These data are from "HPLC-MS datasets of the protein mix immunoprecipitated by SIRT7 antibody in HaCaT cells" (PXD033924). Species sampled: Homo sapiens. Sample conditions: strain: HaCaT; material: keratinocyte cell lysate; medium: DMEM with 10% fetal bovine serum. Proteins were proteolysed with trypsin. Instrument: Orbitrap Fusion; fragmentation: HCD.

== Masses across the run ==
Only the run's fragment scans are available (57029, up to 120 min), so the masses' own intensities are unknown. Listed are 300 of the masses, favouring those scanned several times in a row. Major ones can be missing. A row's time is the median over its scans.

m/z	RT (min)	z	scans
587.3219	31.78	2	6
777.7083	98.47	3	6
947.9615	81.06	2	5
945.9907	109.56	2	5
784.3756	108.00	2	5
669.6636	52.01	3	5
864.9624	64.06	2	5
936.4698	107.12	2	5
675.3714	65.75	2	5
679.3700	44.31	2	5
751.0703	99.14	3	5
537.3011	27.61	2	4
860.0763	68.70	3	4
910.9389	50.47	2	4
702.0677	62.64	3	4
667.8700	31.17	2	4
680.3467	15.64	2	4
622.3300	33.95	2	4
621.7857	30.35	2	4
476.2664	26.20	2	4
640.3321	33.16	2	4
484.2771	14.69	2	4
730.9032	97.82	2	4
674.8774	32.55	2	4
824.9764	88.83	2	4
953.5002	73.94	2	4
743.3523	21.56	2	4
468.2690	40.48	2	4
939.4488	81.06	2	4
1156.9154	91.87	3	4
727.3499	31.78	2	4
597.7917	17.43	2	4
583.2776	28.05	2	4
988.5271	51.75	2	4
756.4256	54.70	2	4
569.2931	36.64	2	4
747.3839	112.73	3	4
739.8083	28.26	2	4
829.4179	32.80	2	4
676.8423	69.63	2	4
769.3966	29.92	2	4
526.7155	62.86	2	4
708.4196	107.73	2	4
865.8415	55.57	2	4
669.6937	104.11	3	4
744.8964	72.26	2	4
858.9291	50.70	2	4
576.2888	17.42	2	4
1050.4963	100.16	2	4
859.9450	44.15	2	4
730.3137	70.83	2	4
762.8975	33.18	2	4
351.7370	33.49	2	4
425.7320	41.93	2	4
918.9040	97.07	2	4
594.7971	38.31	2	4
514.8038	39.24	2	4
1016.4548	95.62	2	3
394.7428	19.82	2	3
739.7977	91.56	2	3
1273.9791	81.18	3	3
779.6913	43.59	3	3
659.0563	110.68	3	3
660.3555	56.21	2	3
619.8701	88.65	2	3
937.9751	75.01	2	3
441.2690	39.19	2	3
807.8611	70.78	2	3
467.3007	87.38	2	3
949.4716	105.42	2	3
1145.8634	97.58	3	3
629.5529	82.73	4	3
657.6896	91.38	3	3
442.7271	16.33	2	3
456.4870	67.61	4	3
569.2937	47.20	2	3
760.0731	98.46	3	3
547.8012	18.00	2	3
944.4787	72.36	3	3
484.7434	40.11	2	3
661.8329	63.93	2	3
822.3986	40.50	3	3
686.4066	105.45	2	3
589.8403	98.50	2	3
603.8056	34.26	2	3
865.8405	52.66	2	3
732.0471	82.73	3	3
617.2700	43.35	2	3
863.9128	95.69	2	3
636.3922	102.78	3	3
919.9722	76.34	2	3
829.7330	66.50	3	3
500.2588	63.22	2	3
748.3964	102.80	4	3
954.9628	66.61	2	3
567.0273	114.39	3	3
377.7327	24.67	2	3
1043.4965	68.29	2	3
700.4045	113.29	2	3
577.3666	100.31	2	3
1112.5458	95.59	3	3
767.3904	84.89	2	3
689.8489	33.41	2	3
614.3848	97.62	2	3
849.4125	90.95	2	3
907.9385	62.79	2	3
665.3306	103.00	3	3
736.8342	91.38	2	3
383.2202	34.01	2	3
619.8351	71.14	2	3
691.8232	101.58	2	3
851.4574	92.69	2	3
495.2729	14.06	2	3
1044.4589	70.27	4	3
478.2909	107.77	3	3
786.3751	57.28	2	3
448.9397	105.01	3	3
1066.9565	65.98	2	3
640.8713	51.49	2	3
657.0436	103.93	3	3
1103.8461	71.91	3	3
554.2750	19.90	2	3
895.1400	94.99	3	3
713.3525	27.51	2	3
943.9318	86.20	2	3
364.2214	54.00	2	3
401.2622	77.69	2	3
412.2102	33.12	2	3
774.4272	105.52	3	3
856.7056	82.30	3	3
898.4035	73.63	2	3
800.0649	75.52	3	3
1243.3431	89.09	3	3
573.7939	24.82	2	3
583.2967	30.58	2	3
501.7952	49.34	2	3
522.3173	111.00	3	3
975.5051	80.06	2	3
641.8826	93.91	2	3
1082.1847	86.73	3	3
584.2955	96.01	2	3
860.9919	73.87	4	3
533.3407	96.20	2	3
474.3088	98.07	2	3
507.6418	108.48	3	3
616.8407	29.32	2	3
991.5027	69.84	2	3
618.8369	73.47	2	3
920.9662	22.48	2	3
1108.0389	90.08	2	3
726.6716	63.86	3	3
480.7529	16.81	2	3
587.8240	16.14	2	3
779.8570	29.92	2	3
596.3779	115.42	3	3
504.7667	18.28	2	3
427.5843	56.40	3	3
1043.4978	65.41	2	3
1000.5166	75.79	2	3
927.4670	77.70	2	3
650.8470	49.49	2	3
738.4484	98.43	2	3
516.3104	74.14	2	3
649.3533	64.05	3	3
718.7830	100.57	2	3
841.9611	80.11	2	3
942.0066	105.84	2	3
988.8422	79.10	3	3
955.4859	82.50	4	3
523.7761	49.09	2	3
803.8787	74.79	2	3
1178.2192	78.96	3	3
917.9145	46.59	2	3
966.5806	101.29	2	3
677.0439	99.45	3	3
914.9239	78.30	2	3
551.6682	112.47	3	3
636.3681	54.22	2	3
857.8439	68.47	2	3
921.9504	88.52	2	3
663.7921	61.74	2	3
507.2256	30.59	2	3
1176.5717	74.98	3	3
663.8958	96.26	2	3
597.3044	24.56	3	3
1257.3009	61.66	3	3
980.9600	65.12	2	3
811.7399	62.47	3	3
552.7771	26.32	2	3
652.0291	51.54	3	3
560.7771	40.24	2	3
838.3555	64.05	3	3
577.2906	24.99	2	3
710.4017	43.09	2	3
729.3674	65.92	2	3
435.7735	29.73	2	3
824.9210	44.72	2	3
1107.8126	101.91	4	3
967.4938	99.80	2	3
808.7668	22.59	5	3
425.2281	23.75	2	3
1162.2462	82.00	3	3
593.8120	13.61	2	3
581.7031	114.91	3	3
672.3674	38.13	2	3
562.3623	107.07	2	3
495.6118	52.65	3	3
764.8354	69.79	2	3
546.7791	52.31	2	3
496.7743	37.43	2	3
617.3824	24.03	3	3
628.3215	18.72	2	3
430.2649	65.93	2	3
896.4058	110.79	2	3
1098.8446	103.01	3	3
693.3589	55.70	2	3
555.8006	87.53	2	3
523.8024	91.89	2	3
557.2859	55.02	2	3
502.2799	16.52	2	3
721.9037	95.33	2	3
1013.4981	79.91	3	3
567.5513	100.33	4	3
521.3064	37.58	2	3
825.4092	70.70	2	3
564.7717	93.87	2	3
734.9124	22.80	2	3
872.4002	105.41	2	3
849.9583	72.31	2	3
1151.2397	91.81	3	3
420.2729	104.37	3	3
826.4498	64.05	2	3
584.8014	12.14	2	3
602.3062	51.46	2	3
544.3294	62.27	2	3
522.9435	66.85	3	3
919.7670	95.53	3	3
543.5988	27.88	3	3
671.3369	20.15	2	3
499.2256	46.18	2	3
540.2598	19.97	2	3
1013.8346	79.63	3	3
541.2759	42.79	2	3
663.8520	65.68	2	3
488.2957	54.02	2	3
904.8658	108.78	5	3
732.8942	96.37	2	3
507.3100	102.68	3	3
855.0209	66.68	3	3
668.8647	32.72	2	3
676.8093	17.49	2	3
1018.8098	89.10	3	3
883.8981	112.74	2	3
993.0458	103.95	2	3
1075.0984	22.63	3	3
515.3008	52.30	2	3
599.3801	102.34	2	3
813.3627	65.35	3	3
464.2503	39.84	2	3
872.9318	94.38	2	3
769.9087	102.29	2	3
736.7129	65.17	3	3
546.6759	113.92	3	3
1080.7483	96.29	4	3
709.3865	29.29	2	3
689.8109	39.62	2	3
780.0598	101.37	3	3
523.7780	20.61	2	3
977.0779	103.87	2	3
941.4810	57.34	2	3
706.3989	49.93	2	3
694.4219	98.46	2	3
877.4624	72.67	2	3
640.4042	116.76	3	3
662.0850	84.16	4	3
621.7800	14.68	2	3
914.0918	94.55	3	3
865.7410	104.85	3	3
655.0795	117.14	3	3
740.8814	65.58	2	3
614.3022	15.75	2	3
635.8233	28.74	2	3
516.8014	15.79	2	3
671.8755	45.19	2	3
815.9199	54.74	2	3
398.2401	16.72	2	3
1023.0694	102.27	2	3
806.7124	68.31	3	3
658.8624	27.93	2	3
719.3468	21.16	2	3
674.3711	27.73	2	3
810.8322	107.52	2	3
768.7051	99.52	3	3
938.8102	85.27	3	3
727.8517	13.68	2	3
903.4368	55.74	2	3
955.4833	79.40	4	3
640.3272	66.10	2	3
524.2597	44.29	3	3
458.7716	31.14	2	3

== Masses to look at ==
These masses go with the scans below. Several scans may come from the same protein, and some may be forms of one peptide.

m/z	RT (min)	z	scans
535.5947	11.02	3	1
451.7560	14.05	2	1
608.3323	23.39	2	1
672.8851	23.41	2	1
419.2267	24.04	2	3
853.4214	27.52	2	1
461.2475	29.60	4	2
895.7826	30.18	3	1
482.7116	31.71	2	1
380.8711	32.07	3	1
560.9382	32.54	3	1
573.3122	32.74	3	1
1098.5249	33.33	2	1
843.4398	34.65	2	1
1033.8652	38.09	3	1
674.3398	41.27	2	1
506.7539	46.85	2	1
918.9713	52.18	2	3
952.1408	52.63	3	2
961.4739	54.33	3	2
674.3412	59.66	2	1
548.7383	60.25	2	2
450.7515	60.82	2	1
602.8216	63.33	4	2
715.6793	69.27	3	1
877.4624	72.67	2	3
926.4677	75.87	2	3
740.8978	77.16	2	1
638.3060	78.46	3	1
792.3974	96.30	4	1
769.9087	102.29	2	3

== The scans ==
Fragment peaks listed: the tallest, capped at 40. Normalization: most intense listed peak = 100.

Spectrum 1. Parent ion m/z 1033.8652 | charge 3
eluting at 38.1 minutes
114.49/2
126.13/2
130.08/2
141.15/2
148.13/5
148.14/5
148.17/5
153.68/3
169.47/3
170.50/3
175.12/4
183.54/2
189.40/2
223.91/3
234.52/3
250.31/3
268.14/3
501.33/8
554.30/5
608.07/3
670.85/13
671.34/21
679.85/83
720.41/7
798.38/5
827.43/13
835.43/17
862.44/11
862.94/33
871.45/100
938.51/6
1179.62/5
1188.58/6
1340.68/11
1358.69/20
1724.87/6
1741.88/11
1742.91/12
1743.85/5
Marked peaks: 679.85 b13²⁺, 671.34 b13-NH3²⁺, 1358.69 b13, 670.85 b13-H2O²⁺, 862.44 b17-NH3²⁺, 1340.68 b13-H2O, 175.12 y1
Candidate sequences:
#1 SPKRPASPSSPEHLPATPAESPAQRFEAR isolated at M+1 - 0.40
#2 SPKRPASPSSPEHLPATPAESPAQ[+0.9840]RFEAR - 0.15
#3 something else - 0.45
Source protein: Sin3 histone deacetylase corepressor complex component SDS3 (SUDS3, Q9H7L9), if the peptide is right

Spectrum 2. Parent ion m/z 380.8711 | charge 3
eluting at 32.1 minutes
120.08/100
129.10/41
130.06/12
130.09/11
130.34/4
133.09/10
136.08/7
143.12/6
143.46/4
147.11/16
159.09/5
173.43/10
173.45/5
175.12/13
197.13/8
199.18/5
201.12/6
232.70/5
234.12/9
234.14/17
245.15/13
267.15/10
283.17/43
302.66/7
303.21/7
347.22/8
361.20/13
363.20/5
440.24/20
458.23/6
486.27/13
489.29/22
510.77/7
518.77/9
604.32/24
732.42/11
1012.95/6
Marked peaks: 120.08 imm. F, 129.10 y1-H2O, 604.32 y4, 489.29 y3, 440.24 y6²⁺, 147.11 y1, 245.15 y3²⁺, 732.42 y5, 130.09 y1-NH3, 234.12 a2, 303.21 y2, 302.66 y4²⁺, 159.09 imm. W
Candidate sequences:
#1 NFFKDWRK - 0.99
Source protein: DNA topoisomerase 1 (TOP1, P11387)

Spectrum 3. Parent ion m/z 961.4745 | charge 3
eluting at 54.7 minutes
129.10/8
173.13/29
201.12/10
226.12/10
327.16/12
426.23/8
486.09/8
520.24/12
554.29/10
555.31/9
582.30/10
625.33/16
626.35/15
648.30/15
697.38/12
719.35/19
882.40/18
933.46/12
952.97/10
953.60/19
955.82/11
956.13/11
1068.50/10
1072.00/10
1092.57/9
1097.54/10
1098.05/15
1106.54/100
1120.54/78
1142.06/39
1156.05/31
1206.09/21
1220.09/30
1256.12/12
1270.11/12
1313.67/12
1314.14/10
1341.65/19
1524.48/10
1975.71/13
Marked peaks: 1120.54 y24²⁺, 1156.05 y25²⁺, 1220.09 y26²⁺, 173.13 a2, 1341.65 y29²⁺, 719.35 y9, 882.40 y10, 625.33 b7-H2O, 648.30 y8, 327.16 b4-H2O, 520.24 y6, 554.29 b6-H2O, 201.12 b2, 1068.50 y12, 1072.00 y23²⁺, 426.23 b5-H2O
Candidate sequences:
#1 SLGSVQAPS[+27.9949]YGARPVSSAASVYAGAGGSGSR - 0.10
#2 SLGSVQAPSYGARPVS[+27.9949]SAASVYAGAGGSGSR - 0.10
#3 SLGSVQAPSYGARPVSS[+27.9949]AASVYAGAGGSGSR - 0.10
#4 something else - 0.70
Source protein: Keratin, type I cytoskeletal 18 (KRT18, P05783) (or a close relative), if the peptide is right

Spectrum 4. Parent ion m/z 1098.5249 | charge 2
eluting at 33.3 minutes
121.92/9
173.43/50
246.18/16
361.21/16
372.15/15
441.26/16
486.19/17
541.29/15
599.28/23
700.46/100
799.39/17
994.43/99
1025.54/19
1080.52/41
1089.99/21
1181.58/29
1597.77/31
Marked peaks: 1080.52 y11, 1597.77 y16, 1181.58 y12, 599.28 b5, 1089.99 parent-NH3²⁺, 799.39 y16²⁺, 486.19 b4, 372.15 b3
Candidate sequences:
#1 DQQNLPYGVTPASPSGHSQGR - 0.90
Source protein: Serine/threonine-protein kinase MARK2 (MARK2, Q7KZI7)

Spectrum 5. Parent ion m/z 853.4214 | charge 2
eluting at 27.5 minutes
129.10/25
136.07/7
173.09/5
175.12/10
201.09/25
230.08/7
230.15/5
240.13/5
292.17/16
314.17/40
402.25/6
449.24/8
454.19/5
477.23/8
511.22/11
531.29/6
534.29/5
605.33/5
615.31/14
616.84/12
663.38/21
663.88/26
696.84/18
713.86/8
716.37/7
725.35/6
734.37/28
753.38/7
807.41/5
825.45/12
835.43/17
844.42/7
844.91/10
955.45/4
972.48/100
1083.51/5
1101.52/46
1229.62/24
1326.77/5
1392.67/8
Marked peaks: 972.48 y8, 1101.52 y9, 314.17 b3, 734.37 b6, 201.09 b2, 1229.62 y10, 696.84 y11²⁺, 292.17 int YK, 615.31 y10²⁺, 175.12 y1, 844.91 parent-NH3²⁺, 449.24 a4, 1392.67 y11, 477.23 b4, 753.38 y12²⁺, 844.42 parent-H2O²⁺, 716.37 b6-H2O, 136.07 imm. Y, 531.29 y4, 402.25 y3, 173.09 a2, 534.29 int ELYK, 605.33 b5, 1083.51 y9-H2O, 955.45 y8-NH3
Candidate sequences:
#1 AELYKEPTNEELNR - 0.99
Source protein: Nucleolar protein 6 (NOL6, Q9H6R4)

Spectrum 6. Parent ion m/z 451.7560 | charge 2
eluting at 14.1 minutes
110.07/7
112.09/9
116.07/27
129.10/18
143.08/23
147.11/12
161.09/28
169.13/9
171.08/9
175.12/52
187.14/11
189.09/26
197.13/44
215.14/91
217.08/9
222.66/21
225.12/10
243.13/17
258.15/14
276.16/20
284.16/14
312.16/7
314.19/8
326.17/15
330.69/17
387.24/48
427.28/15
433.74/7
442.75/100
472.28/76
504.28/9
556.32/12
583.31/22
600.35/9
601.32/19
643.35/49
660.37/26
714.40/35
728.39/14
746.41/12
Marked peaks: -
Candidate sequences: no confident match

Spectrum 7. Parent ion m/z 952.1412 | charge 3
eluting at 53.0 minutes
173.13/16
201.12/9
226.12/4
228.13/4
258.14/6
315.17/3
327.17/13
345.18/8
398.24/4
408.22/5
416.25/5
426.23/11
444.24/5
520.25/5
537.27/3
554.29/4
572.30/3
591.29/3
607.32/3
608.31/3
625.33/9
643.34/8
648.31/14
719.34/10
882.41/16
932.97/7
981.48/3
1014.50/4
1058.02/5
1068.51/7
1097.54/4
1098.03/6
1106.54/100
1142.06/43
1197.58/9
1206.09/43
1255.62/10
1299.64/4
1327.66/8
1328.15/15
Marked peaks: 1106.54 y24²⁺, 1206.09 y26²⁺, 1142.06 y25²⁺, 173.13 a2, 882.41 y10, 1328.15 y29²⁺+i, 648.31 y8, 327.17 b4-H2O, 426.23 b5-H2O, 719.34 y9, 1255.62 y27²⁺, 625.33 b7-H2O, 201.12 b2, 1197.58 y26-NH3²⁺, 1327.66 y29²⁺, 643.34 b7, 345.18 b4, 1068.51 y12, 932.97 y21²⁺, 258.14 b3, 1098.03 y24-NH3²⁺, 416.25 a5, 520.25 y6, 444.24 b5, 1058.02 y23²⁺, 554.29 b6-H2O, 1014.50 y22²⁺, 228.13 int VQ, 1097.54 y24-H2O²⁺, 572.30 b6, 981.48 y11, 591.29 y7, 315.17 int SVQ
Candidate sequences:
#1 SLGSVQAPSYGARPVSSAASVYAGAGGSGSR - 0.99
Source protein: Keratin, type I cytoskeletal 18 (KRT18, P05783) (or a close relative)

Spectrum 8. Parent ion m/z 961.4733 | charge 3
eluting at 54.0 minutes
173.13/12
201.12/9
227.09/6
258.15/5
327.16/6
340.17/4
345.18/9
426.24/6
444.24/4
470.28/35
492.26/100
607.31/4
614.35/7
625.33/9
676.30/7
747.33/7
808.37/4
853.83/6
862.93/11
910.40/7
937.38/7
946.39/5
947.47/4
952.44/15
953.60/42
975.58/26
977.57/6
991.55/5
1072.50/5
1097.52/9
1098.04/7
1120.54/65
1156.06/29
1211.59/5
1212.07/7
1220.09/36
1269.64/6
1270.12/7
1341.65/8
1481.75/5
Marked peaks: 1120.54 y24²⁺, 1220.09 y26²⁺, 1156.06 y25²⁺, 173.13 a2, 201.12 b2, 345.18 b4, 625.33 b7-H2O, 1341.65 y29²⁺, 676.30 y8, 910.40 y10, 327.16 b4-H2O, 426.24 b5-H2O, 258.15 b3, 1211.59 y26-NH3²⁺, 444.24 b5
Candidate sequences:
#1 SLGSVQAPSYGARPVSSAASVYAGAGGS[+27.9949]GSR - 0.20
#2 SLGSVQAPSYGARPVSSAASVYAGAGGSGS[+27.9949]R - 0.20
#3 something else - 0.60
Source protein: Keratin, type I cytoskeletal 18 (KRT18, P05783) (or a close relative), if the peptide is right

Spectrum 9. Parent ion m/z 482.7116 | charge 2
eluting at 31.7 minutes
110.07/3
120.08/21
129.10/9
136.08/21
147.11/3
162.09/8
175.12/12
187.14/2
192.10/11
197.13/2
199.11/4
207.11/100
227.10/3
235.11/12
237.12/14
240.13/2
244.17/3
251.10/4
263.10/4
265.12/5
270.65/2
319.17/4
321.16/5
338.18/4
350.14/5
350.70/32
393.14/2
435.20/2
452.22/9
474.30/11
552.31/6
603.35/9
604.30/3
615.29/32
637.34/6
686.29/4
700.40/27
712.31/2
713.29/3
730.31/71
Marked peaks: 207.11 a2, 730.31 y5, 615.29 y4, 120.08 imm. F, 136.08 imm. Y, 175.12 y1, 235.11 b2, 452.22 y3, 321.16 y2-NH3, 350.14 b3, 338.18 y2, 263.10 int FD, 713.29 y5-NH3, 712.31 y5-H2O, 435.20 y3-NH3, 393.14 int DYN
Candidate sequences:
#1 SFDYNYR - 0.99
Source protein: Serine/arginine-rich splicing factor 10 (SRSF10, O75494)

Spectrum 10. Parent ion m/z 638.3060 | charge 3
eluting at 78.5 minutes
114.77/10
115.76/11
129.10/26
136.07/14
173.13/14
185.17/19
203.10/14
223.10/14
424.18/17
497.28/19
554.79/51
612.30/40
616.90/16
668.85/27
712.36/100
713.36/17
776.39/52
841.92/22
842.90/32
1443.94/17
Marked peaks: 712.36 y12²⁺, 776.39 y13²⁺, 554.79 y9²⁺, 612.30 y10²⁺, 668.85 y11²⁺, 841.92 y14²⁺, 497.28 y8²⁺, 203.10 a2, 136.07 imm. Y
Candidate sequences:
#1 ETMQSLN[+0.9840]DRLASYLDR - 0.90
Source protein: Keratin, type I cytoskeletal 18 (KRT18, P05783) (or a close relative)

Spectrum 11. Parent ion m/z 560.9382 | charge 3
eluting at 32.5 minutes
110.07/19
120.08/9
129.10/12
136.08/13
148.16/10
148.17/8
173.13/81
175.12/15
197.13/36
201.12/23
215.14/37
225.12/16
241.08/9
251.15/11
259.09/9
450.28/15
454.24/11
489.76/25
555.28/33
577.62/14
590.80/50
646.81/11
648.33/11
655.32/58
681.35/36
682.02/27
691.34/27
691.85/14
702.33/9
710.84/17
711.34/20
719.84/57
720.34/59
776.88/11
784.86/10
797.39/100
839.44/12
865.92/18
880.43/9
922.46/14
Marked peaks: 720.34 y12²⁺+i, 655.32 y11²⁺, 719.84 y12²⁺, 590.80 y10²⁺, 215.14 a2, 555.28 y9²⁺, 489.76 y8²⁺, 711.34 y12-H2O²⁺+i, 710.84 y12-H2O²⁺, 225.12 b2-H2O, 175.12 y1, 450.28 y3, 454.24 y7²⁺, 646.81 y11-NH3²⁺, 120.08 imm. F
Candidate sequences:
#1 ELEEAMAGERDKFR - 0.99
Source protein: Lamin-B2 (LMNB2, Q03252)

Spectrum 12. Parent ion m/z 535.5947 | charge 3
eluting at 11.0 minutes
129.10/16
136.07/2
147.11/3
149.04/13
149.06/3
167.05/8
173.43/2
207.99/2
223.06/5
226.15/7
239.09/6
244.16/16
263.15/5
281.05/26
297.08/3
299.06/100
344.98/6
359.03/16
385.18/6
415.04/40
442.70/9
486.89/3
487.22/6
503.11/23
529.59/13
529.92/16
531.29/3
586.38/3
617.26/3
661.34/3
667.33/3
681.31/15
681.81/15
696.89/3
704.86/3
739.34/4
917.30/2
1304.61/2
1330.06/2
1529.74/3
Marked peaks: 244.16 y2, 129.10 y1-H2O, 529.92 parent-NH3³⁺, 681.31 b11²⁺, 681.81 b11²⁺+i, 529.59 parent-H2O³⁺, 442.70 b7²⁺, 226.15 y2-H2O, 385.18 b6²⁺, 263.15 b4²⁺, 617.26 b10²⁺, 147.11 y1, 136.07 imm. Y
Candidate sequences:
#1 RPRDEDDADYKPK - 0.99
Source protein: DNA topoisomerase 1 (TOP1, P11387)

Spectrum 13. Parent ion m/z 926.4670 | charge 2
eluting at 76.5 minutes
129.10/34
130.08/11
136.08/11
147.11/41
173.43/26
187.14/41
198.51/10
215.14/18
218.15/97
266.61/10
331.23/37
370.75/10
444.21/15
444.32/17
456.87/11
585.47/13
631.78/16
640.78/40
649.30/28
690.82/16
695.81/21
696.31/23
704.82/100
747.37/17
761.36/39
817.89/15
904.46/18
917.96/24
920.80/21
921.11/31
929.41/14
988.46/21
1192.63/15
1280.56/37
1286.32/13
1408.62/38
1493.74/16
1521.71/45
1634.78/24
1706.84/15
Marked peaks: 704.82 b11²⁺, 218.15 y2, 1521.71 b12, 187.14 a2, 147.11 y1, 640.78 b10²⁺, 761.36 b12²⁺, 1408.62 b11, 331.23 y3, 1280.56 b10, 129.10 y1-H2O, 917.96 parent-NH3²⁺, 1634.78 b13, 696.31 b11-NH3²⁺, 988.46 b8, 695.81 b11-H2O²⁺, 215.14 b2, 444.32 y4, 631.78 b10-H2O²⁺, 444.21 b4, 817.89 b13²⁺, 130.08 y1-NH3, 136.08 imm. Y
Candidate sequences:
#1 TLNDMRQEYEQLIAK - 0.99
Source protein: Keratin, type I cytoskeletal 9 (KRT9, P35527) (or a close relative)

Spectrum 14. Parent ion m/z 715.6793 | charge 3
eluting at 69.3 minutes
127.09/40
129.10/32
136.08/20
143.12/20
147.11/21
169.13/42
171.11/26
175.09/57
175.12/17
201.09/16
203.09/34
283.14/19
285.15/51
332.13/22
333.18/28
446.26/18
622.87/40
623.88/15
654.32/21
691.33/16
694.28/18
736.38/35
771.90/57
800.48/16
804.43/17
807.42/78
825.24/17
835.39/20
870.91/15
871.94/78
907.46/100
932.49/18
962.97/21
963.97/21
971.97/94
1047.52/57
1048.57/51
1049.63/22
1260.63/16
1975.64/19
Marked peaks: 907.46 y17²⁺, 971.97 y18²⁺, 871.94 y16²⁺, 807.42 y15²⁺, 175.09 a2, 771.90 y14²⁺, 736.38 y13²⁺, 203.09 b2, 171.11 int GL, 332.13 b3, 962.97 y18-H2O²⁺, 143.12 int GL-CO, 175.12 y1, 201.09 int EA
Candidate sequences:
#1 AMEAEAAGLREQLEEEAAAR - 0.90
Source protein: Myosin-14 (MYH14, Q7Z406)

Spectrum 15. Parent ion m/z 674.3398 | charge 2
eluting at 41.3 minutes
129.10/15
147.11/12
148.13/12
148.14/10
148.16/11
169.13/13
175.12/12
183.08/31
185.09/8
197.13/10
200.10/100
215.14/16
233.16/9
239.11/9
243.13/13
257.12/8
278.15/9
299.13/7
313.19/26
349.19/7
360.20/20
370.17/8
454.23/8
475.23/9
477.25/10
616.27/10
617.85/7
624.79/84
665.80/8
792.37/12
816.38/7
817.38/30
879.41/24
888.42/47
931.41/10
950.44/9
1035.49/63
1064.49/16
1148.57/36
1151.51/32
Marked peaks: 200.10 b2, 1035.49 y9, 888.42 y8, 1148.57 y10, 183.08 b2-NH3, 817.38 y7, 313.19 b3, 360.20 y3, 175.12 y1, 475.23 y4
Candidate sequences:
#1 AQIFANT[+27.9949]VDNAR - 0.85
#2 something else - 0.15
Source protein: Keratin, type I cytoskeletal 18 (KRT18, P05783) (or a close relative)

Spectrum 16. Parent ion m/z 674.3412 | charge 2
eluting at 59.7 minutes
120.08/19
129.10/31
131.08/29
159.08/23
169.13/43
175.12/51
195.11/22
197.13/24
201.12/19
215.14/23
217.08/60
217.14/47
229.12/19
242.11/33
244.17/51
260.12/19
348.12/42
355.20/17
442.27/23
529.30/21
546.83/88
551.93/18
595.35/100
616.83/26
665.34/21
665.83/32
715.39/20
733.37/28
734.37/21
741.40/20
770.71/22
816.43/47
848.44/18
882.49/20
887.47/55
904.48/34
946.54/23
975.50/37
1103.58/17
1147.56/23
Marked peaks: 217.08 b2, 887.47 y8, 175.12 y1, 816.43 y7, 348.12 b3, 665.83 parent-NH3²⁺, 442.27 y4, 665.34 parent-H2O²⁺, 529.30 y5, 715.39 y6, 355.20 int SPAV
Candidate sequences:
#1 SEMIATWSPAVR - 0.99
Source protein: PAX-interacting protein 1 (PAXIP1, Q6ZW49)

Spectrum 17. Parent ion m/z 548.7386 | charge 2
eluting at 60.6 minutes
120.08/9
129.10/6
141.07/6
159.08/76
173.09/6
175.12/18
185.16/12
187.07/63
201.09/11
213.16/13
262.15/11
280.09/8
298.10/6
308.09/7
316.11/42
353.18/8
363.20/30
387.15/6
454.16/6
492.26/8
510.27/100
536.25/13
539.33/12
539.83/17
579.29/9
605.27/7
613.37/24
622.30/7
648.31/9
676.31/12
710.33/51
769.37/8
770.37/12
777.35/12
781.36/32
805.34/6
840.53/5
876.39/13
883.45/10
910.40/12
Marked peaks: 159.08 a2, 187.07 b2, 316.11 b3, 781.36 y6, 175.12 y1, 910.40 y7, 298.10 b3-H2O
Candidate sequences:
#1 EGEDEHPQR - 0.70
#2 something else - 0.30
Source protein: Leukocyte immunoglobulin-like receptor subfamily A member 2 (LILRA2, Q8N149), if the peptide is right

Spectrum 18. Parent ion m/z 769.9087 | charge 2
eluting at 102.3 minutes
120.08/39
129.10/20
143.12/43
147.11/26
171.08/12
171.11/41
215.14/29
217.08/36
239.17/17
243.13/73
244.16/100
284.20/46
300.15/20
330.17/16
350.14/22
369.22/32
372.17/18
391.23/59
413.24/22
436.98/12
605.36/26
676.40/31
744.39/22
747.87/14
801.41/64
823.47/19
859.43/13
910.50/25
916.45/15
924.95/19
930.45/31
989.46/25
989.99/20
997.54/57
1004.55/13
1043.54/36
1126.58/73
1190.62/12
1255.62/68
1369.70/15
Marked peaks: 244.16 y2, 1126.58 y10, 243.13 int LE, 1255.62 y11, 391.23 y3, 997.54 y9, 284.20 b3, 143.12 a2, 171.11 b2, 120.08 imm. F, 217.08 int ES, 676.40 y6, 215.14 int TL, 147.11 y1, 605.36 y5, 910.50 y8, 413.24 b4, 129.10 y1-H2O, 823.47 y7, 372.17 int LEE, 916.45 b9-H2O
Candidate sequences:
#1 GLLEESSFATLFPK - 0.99
Source protein: KRR1 small subunit processome component homolog (KRR1, Q13601)

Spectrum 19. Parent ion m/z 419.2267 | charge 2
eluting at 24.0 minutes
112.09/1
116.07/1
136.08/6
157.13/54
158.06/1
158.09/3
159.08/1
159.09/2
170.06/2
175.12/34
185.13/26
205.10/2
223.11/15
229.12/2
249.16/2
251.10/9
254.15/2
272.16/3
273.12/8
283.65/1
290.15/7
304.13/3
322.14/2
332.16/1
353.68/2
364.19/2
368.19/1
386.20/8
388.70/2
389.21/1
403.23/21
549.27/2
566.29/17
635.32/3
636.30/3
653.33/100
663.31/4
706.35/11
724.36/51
Marked peaks: 653.33 y5, 157.13 a2, 724.36 y6, 175.12 y1, 185.13 b2, 403.23 y3, 566.29 y4, 223.11 int SY-CO, 706.35 y6-H2O, 251.10 int SY, 273.12 y2-NH3, 386.20 y3-NH3, 290.15 y2, 136.08 imm. Y, 158.09 y1-NH3, 304.13 int ASY-H2O, 636.30 y5-NH3, 635.32 y5-H2O, 272.16 b3, 353.68 y6-H2O²⁺, 229.12 int LD, 254.15 b3-H2O, 322.14 int ASY, 549.27 y4-NH3, 364.19 int SYL, 159.08 int AS, 283.65 y4²⁺, 112.09 imm. R-NH3
Candidate sequences:
#1 LASYLDR - 0.99
Source protein: Keratin, type I cytoskeletal 18 (KRT18, P05783) (or a close relative)

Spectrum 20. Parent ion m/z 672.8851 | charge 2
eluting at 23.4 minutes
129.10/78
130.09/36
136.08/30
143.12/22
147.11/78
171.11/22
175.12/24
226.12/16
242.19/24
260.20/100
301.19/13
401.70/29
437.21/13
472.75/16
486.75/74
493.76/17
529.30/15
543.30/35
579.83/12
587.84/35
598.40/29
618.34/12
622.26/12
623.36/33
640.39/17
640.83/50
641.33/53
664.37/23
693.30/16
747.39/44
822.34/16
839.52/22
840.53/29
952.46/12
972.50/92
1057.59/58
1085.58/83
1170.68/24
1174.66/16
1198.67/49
Marked peaks: 260.20 y2, 972.50 b8, 1085.58 b9, 129.10 y1-H2O, 147.11 y1, 486.75 b8²⁺, 1057.59 a9, 1198.67 b10, 747.39 b6, 130.09 y1-NH3, 543.30 b9²⁺, 587.84 y9²⁺, 623.36 y10²⁺, 136.08 imm. Y, 598.40 y5, 1170.68 a10, 242.19 y2-H2O, 664.37 parent-NH3²⁺, 171.11 b2, 143.12 a2, 1174.66 y9, 226.12 int PQ, 618.34 b5
Candidate sequences:
#1 VAYQREPQILK - 0.99
Source protein: Nucleolar protein 6 (NOL6, Q9H6R4)

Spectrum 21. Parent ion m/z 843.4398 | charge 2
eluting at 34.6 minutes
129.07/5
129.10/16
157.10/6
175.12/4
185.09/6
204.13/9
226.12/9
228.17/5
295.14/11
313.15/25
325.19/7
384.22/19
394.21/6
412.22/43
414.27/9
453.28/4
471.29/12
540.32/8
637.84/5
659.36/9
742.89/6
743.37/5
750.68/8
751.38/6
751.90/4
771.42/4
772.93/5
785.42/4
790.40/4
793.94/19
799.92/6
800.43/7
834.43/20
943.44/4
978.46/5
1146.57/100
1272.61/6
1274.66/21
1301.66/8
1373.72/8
Marked peaks: 1146.57 y12, 412.22 b4, 313.15 b3, 1274.66 y13, 834.43 parent-H2O²⁺, 384.22 a4, 129.10 y1-H2O, 471.29 y5, 295.14 b3-H2O, 659.36 y7, 414.27 y4, 204.13 y2, 226.12 int PQ, 1373.72 y14, 540.32 b5, 800.43 y16²⁺+i, 325.19 int PQV, 742.89 y15-NH3²⁺, 799.92 y16²⁺, 1272.61 b13, 751.38 y15²⁺, 157.10 a2, 185.09 b2, 394.21 b4-H2O, 637.84 y13²⁺, 978.46 y10, 228.17 int VK, 790.40 y8, 453.28 int PQVK
Candidate sequences:
#1 SPQVKPASTMGMGPLGK - 0.99
Source protein: Treacle protein (TCOF1, Q13428)

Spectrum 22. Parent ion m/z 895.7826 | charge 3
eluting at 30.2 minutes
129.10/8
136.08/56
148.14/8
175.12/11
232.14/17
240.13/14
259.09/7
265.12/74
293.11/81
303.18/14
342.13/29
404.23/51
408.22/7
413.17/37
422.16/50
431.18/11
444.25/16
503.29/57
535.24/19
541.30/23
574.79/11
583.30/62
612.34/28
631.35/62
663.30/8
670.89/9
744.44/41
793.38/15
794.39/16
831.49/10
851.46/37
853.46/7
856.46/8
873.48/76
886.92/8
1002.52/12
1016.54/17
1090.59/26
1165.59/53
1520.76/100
Marked peaks: -
Candidate sequences: no peptide assigned

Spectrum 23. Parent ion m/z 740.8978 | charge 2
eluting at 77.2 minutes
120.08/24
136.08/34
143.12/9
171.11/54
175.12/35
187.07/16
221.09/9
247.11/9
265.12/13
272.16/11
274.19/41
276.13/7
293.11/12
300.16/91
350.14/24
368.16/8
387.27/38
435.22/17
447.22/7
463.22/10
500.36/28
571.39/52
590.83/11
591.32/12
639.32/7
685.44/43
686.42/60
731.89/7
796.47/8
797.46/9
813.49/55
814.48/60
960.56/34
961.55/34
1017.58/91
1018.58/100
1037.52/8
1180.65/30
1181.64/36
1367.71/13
Marked peaks: 300.16 b3, 1017.58 y9, 813.49 y7, 171.11 b2, 571.39 y5, 685.44 y6, 274.19 y2, 387.27 y3, 175.12 y1, 136.08 imm. Y, 960.56 y8, 1180.65 y10, 500.36 y4, 350.14 int GEY, 120.08 imm. F, 435.22 a4, 187.07 int GE, 265.12 int EY-CO, 293.11 int EY, 590.83 y10²⁺, 272.16 a3, 463.22 b4, 221.09 int YG, 143.12 a2, 796.47 y7-NH3, 368.16 int YGF, 731.89 parent-NH3²⁺, 276.13 int FQ
Candidate sequences:
#1 LGEYGFQNALIVR isolated at M+1 - 0.90
Source protein: Albumin (ALB, P02769, Bos taurus), a common contaminant

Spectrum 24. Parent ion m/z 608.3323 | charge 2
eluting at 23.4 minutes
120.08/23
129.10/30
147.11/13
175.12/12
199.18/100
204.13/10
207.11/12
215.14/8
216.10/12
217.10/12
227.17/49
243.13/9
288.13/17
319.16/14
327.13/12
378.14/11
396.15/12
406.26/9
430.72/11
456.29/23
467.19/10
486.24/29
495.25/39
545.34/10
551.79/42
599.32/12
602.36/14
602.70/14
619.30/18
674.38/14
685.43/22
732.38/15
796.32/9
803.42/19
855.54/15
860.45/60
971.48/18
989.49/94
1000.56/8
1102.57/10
Marked peaks: 199.18 a2, 989.49 y8, 860.45 y7, 227.17 b2, 551.79 y9²⁺, 495.25 y8²⁺, 129.10 y1-H2O, 486.24 y8-H2O²⁺, 803.42 y6, 971.48 y8-H2O, 674.38 y5, 147.11 y1, 599.32 parent-H2O²⁺, 430.72 y7²⁺, 1102.57 y9, 545.34 y4, 243.13 int LE, 215.14 int LE-CO
Candidate sequences:
#1 LLEGEEERLK - 0.99
Source protein: Lamin-B2 (LMNB2, Q03252) (or a close relative)

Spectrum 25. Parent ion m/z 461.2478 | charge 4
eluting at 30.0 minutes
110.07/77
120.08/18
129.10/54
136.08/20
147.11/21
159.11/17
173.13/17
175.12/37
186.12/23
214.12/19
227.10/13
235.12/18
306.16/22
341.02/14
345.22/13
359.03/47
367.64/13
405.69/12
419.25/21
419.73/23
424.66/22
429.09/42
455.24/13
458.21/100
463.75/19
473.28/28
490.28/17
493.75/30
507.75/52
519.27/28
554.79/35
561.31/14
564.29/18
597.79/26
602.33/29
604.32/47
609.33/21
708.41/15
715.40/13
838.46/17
Marked peaks: 458.21 b9²⁺, 110.07 imm. H, 507.75 b10²⁺, 175.12 y1, 602.33 y6, 473.28 y5, 564.29 b11²⁺, 345.22 y3
Candidate sequences:
#1 GGRHPSAHDVILEGAGLR - 0.90
Source protein: Laminin subunit gamma-2 (LAMC2, Q13753)

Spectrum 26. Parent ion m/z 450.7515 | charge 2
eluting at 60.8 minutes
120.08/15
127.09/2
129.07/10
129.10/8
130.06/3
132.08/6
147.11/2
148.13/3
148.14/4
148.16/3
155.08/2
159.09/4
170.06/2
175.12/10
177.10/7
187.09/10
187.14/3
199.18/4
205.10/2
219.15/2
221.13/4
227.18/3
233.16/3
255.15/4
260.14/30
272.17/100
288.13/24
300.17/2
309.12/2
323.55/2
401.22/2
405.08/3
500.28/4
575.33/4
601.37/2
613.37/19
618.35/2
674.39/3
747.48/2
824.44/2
Marked peaks: 272.17 y2, 260.14 a2, 288.13 b2, 613.37 y5, 175.12 y1, 255.15 y2-NH3, 500.28 y4, 199.18 int LL-CO, 227.18 int LL, 401.22 b3
Candidate sequences:
#1 LC[+71.0371]LLDPR - 0.90
Source protein: Integrator complex assembly factor WDR73 (WDR73, Q6P4I2)

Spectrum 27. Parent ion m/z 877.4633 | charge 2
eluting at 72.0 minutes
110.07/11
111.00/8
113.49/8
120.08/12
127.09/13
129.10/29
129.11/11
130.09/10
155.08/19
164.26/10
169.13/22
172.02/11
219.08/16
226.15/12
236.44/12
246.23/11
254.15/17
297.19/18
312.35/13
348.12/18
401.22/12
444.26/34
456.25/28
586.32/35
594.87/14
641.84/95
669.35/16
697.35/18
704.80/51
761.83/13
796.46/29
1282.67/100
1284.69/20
Marked peaks: 1282.67 y11, 641.84 y11²⁺, 586.32 y5, 129.10 y1-H2O, 796.46 y7, 155.08 b2, 254.15 b3, 127.09 a2, 401.22 b4, 120.08 imm. F, 226.15 a3, 130.09 y1-NH3
Candidate sequences:
#1 GPVFAPPYEPLPENVK - 0.90
Source protein: DNA topoisomerase 1 (TOP1, P11387)

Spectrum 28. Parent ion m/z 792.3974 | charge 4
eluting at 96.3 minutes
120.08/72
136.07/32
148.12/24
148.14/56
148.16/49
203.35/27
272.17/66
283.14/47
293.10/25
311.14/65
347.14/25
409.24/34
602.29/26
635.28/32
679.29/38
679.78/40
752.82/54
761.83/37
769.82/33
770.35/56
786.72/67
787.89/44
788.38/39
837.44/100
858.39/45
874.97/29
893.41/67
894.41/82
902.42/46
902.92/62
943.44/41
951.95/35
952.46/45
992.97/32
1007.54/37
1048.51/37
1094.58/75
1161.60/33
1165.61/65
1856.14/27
Marked peaks: 837.44 y6, 1094.58 y9, 120.08 imm. F, 893.41 b17-H2O²⁺, 272.17 y2, 1165.61 y10, 902.92 b17²⁺+i, 752.82 b14-H2O²⁺, 902.42 b17²⁺, 858.39 b16-NH3²⁺, 952.46 b18²⁺+i, 787.89 parent-H2O⁴⁺, 943.44 b18-NH3²⁺, 679.78 b13-NH3²⁺, 679.29 b13-H2O²⁺, 761.83 b14²⁺, 1007.54 y8, 951.95 b18²⁺, 409.24 y3, 992.97 b19-NH3²⁺
Candidate sequences:
#1 QGEEEVASHHEAAFPIAVVASGIWELHPR - 0.90
Source protein: mRNA export factor GLE1 (GLE1, Q53GS7)

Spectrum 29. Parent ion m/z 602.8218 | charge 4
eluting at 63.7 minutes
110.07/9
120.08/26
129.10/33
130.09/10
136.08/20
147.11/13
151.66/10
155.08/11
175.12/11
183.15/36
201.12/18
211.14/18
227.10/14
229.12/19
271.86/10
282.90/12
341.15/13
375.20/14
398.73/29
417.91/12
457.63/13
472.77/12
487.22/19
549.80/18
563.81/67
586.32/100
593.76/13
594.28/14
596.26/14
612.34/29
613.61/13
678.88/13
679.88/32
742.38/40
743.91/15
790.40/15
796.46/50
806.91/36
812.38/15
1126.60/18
Marked peaks: 586.32 y5, 563.81 b10²⁺, 796.46 y7, 742.38 b13²⁺, 183.15 int PL-CO, 806.91 b14²⁺, 129.10 y1-H2O, 398.73 y7²⁺, 612.34 b11²⁺, 120.08 imm. F, 136.08 imm. Y, 487.22 int PPYE, 1126.60 b10, 211.14 int PL, 227.10 int EP, 341.15 int PEN, 147.11 y1, 130.09 y1-NH3, 110.07 imm. H
Candidate sequences:
#1 FLEHKGPVFAPPYEPLPENVK - 0.90
Source protein: DNA topoisomerase 1 (TOP1, P11387)

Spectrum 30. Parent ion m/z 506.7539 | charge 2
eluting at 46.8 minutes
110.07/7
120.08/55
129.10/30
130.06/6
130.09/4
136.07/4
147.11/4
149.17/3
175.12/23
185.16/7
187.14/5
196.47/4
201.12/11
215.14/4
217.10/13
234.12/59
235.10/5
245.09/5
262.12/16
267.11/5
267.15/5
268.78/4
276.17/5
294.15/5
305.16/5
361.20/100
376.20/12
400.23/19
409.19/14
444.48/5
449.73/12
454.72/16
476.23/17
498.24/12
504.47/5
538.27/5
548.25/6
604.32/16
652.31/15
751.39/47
Compared with scan 2, this peptide measures about 128.10 Da lighter. Moved by the same mass, divided by the ion's charge: scan 2's y2 to 175.12 (y1 here), y3 to 361.20 (y2 here), y4 to 476.23 (y3 here), y5 to 604.32 (y4 here), y6²⁺ to 376.20 (y5²⁺ here).
Marked peaks: 361.20 y2, 234.12 a2, 120.08 imm. F, 751.39 y5, 175.12 y1, 476.23 y3, 604.32 y4, 262.12 b2, 652.31 b5, 409.19 b3, 376.20 y5²⁺, 449.73 y6²⁺, 498.24 parent-NH3²⁺, 538.27 int FFKD, 294.15 y4-NH3²⁺, 276.17 int FK, 245.09 b2-NH3
Candidate sequences:
#1 NFFKDWR - 0.99
Source protein: DNA topoisomerase 1 (TOP1, P11387)

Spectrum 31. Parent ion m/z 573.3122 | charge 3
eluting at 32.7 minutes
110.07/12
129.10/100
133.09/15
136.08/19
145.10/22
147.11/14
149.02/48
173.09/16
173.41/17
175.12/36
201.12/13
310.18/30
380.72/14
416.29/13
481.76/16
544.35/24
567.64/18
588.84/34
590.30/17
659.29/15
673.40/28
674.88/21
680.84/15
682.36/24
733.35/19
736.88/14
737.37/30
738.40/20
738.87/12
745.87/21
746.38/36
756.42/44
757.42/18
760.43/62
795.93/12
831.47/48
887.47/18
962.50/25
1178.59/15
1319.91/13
Marked peaks: 760.43 y6, 831.47 y7, 756.42 b7, 175.12 y1, 737.37 y13-NH3²⁺, 673.40 y5, 962.50 y8, 544.35 y4, 738.40 b7-H2O, 887.47 b8, 567.64 parent-NH3³⁺, 481.76 y8²⁺, 1178.59 y10, 380.72 y6²⁺, 736.88 y13-H2O²⁺, 201.12 int LS, 416.29 y3
Candidate sequences:
#1 KVQALSEMASEQLKR - 0.99
Source protein: mRNA export factor GLE1 (GLE1, Q53GS7)

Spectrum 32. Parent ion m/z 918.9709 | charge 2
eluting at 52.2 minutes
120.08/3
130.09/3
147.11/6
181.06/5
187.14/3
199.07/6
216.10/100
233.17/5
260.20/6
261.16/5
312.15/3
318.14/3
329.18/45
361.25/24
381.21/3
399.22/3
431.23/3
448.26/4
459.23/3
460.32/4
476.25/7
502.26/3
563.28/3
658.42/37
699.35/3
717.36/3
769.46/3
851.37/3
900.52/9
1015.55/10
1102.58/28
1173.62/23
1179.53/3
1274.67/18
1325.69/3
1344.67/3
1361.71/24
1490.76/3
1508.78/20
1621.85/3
Marked peaks: 216.10 b2, 329.18 b3, 658.42 y6, 1102.58 y10, 1361.71 y13, 361.25 y3, 1173.62 y11, 1508.78 y14, 1274.67 y12, 1015.55 y9, 900.52 y8, 476.25 b4, 260.20 y2, 147.11 y1, 199.07 b2-NH3, 261.16 int IF, 233.17 int IF-CO, 448.26 a4, 460.32 y4, 563.28 b5, 459.23 b4-NH3, 120.08 imm. F, 1621.85 y15, 1490.76 y14-H2O, 1179.53 b11, 769.46 y7-NH3, 1344.67 y13-NH3, 130.09 y1-NH3, 312.15 b3-NH3, 717.36 b7-H2O
Candidate sequences:
#1 SQIFSTASDNQPTVTIK - 0.99
Source protein: Endoplasmic reticulum chaperone BiP (HSPA5, P11021)

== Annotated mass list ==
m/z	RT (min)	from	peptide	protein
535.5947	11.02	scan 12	RPRDEDDADYKPK	TOP1
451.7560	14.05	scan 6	unlabelled	-
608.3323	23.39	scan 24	LLEGEEERLK	LMNB2 (or a close relative)
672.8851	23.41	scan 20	VAYQREPQILK	NOL6
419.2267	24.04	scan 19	LASYLDR	KRT18 (or a close relative)
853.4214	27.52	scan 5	AELYKEPTNEELNR	NOL6
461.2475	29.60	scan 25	GGRHPSAHDVILEGAGLR	LAMC2
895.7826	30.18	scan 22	unlabelled	-
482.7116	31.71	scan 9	SFDYNYR	SRSF10
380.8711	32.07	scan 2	NFFKDWRK	TOP1
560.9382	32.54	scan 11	ELEEAMAGERDKFR	LMNB2
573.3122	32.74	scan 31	KVQALSEMASEQLKR	GLE1
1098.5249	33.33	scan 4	DQQNLPYGVTPASPSGHSQGR	MARK2
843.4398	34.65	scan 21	SPQVKPASTMGMGPLGK	TCOF1
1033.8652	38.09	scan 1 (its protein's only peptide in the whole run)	SPKRPASPSSPEHLPATPAESPAQRFEAR isolated at M+1 (only a guess)	SUDS3, if the peptide is right (rests on one peptide)
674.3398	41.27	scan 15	AQIFANT[+27.9949]VDNAR	KRT18 (or a close relative)
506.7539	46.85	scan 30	NFFKDWR	TOP1
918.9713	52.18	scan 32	SQIFSTASDNQPTVTIK	HSPA5
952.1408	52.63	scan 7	SLGSVQAPSYGARPVSSAASVYAGAGGSGSR	KRT18 (or a close relative)
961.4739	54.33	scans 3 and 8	SLGSVQAPSYGARPVSSAASVYAGAGGS[+27.9949]GSR (only a guess)	KRT18 (or a close relative), if the peptide is right
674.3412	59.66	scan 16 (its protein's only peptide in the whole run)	SEMIATWSPAVR	PAXIP1 (rests on one peptide)
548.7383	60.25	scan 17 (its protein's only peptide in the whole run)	EGEDEHPQR (uncertain)	LILRA2, if the peptide is right (rests on one peptide)
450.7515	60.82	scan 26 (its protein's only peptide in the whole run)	LC[+71.0371]LLDPR	WDR73 (rests on one peptide)
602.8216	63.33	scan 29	FLEHKGPVFAPPYEPLPENVK	TOP1
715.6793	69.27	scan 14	AMEAEAAGLREQLEEEAAAR	MYH14
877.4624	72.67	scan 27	GPVFAPPYEPLPENVK	TOP1
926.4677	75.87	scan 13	TLNDMRQEYEQLIAK	KRT9 (or a close relative)
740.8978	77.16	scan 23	LGEYGFQNALIVR isolated at M+1	ALB of Bos taurus, a contaminant
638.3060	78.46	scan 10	ETMQSLN[+0.9840]DRLASYLDR	KRT18 (or a close relative)
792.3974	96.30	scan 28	QGEEEVASHHEAAFPIAVVASGIWELHPR	GLE1
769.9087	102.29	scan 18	GLLEESSFATLFPK	KRR1

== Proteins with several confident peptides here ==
- Scans 2, 12, 27, 29 and 30: 5 peptides of DNA topoisomerase 1 (TOP1, P11387). These scans cover residues 138-150, 219-239 and 277-284 of its 765 residues.
- Scans 5 and 20: 2 peptides of Nucleolar protein 6 (NOL6, Q9H6R4). These scans cover residues 58-71 and 797-807 of its 1146 residues.
- Scans 7, 10, 15 and 19: 4 peptides of Keratin, type I cytoskeletal 18 (KRT18, P05783). These scans cover residues 15-45, 82-97 and 138-149 of its 430 residues. Scans 3 and 8 may belong here too.
- Scans 11 and 24: 2 peptides of Lamin-B2 (LMNB2, Q03252). These scans cover residues 337-350 and 394-403 of its 620 residues. 1 of the peptides could also come from a close relative.
- Scans 28 and 31: 2 peptides of mRNA export factor GLE1 (GLE1, Q53GS7). These scans cover residues 157-171 and 487-515 of its 698 residues.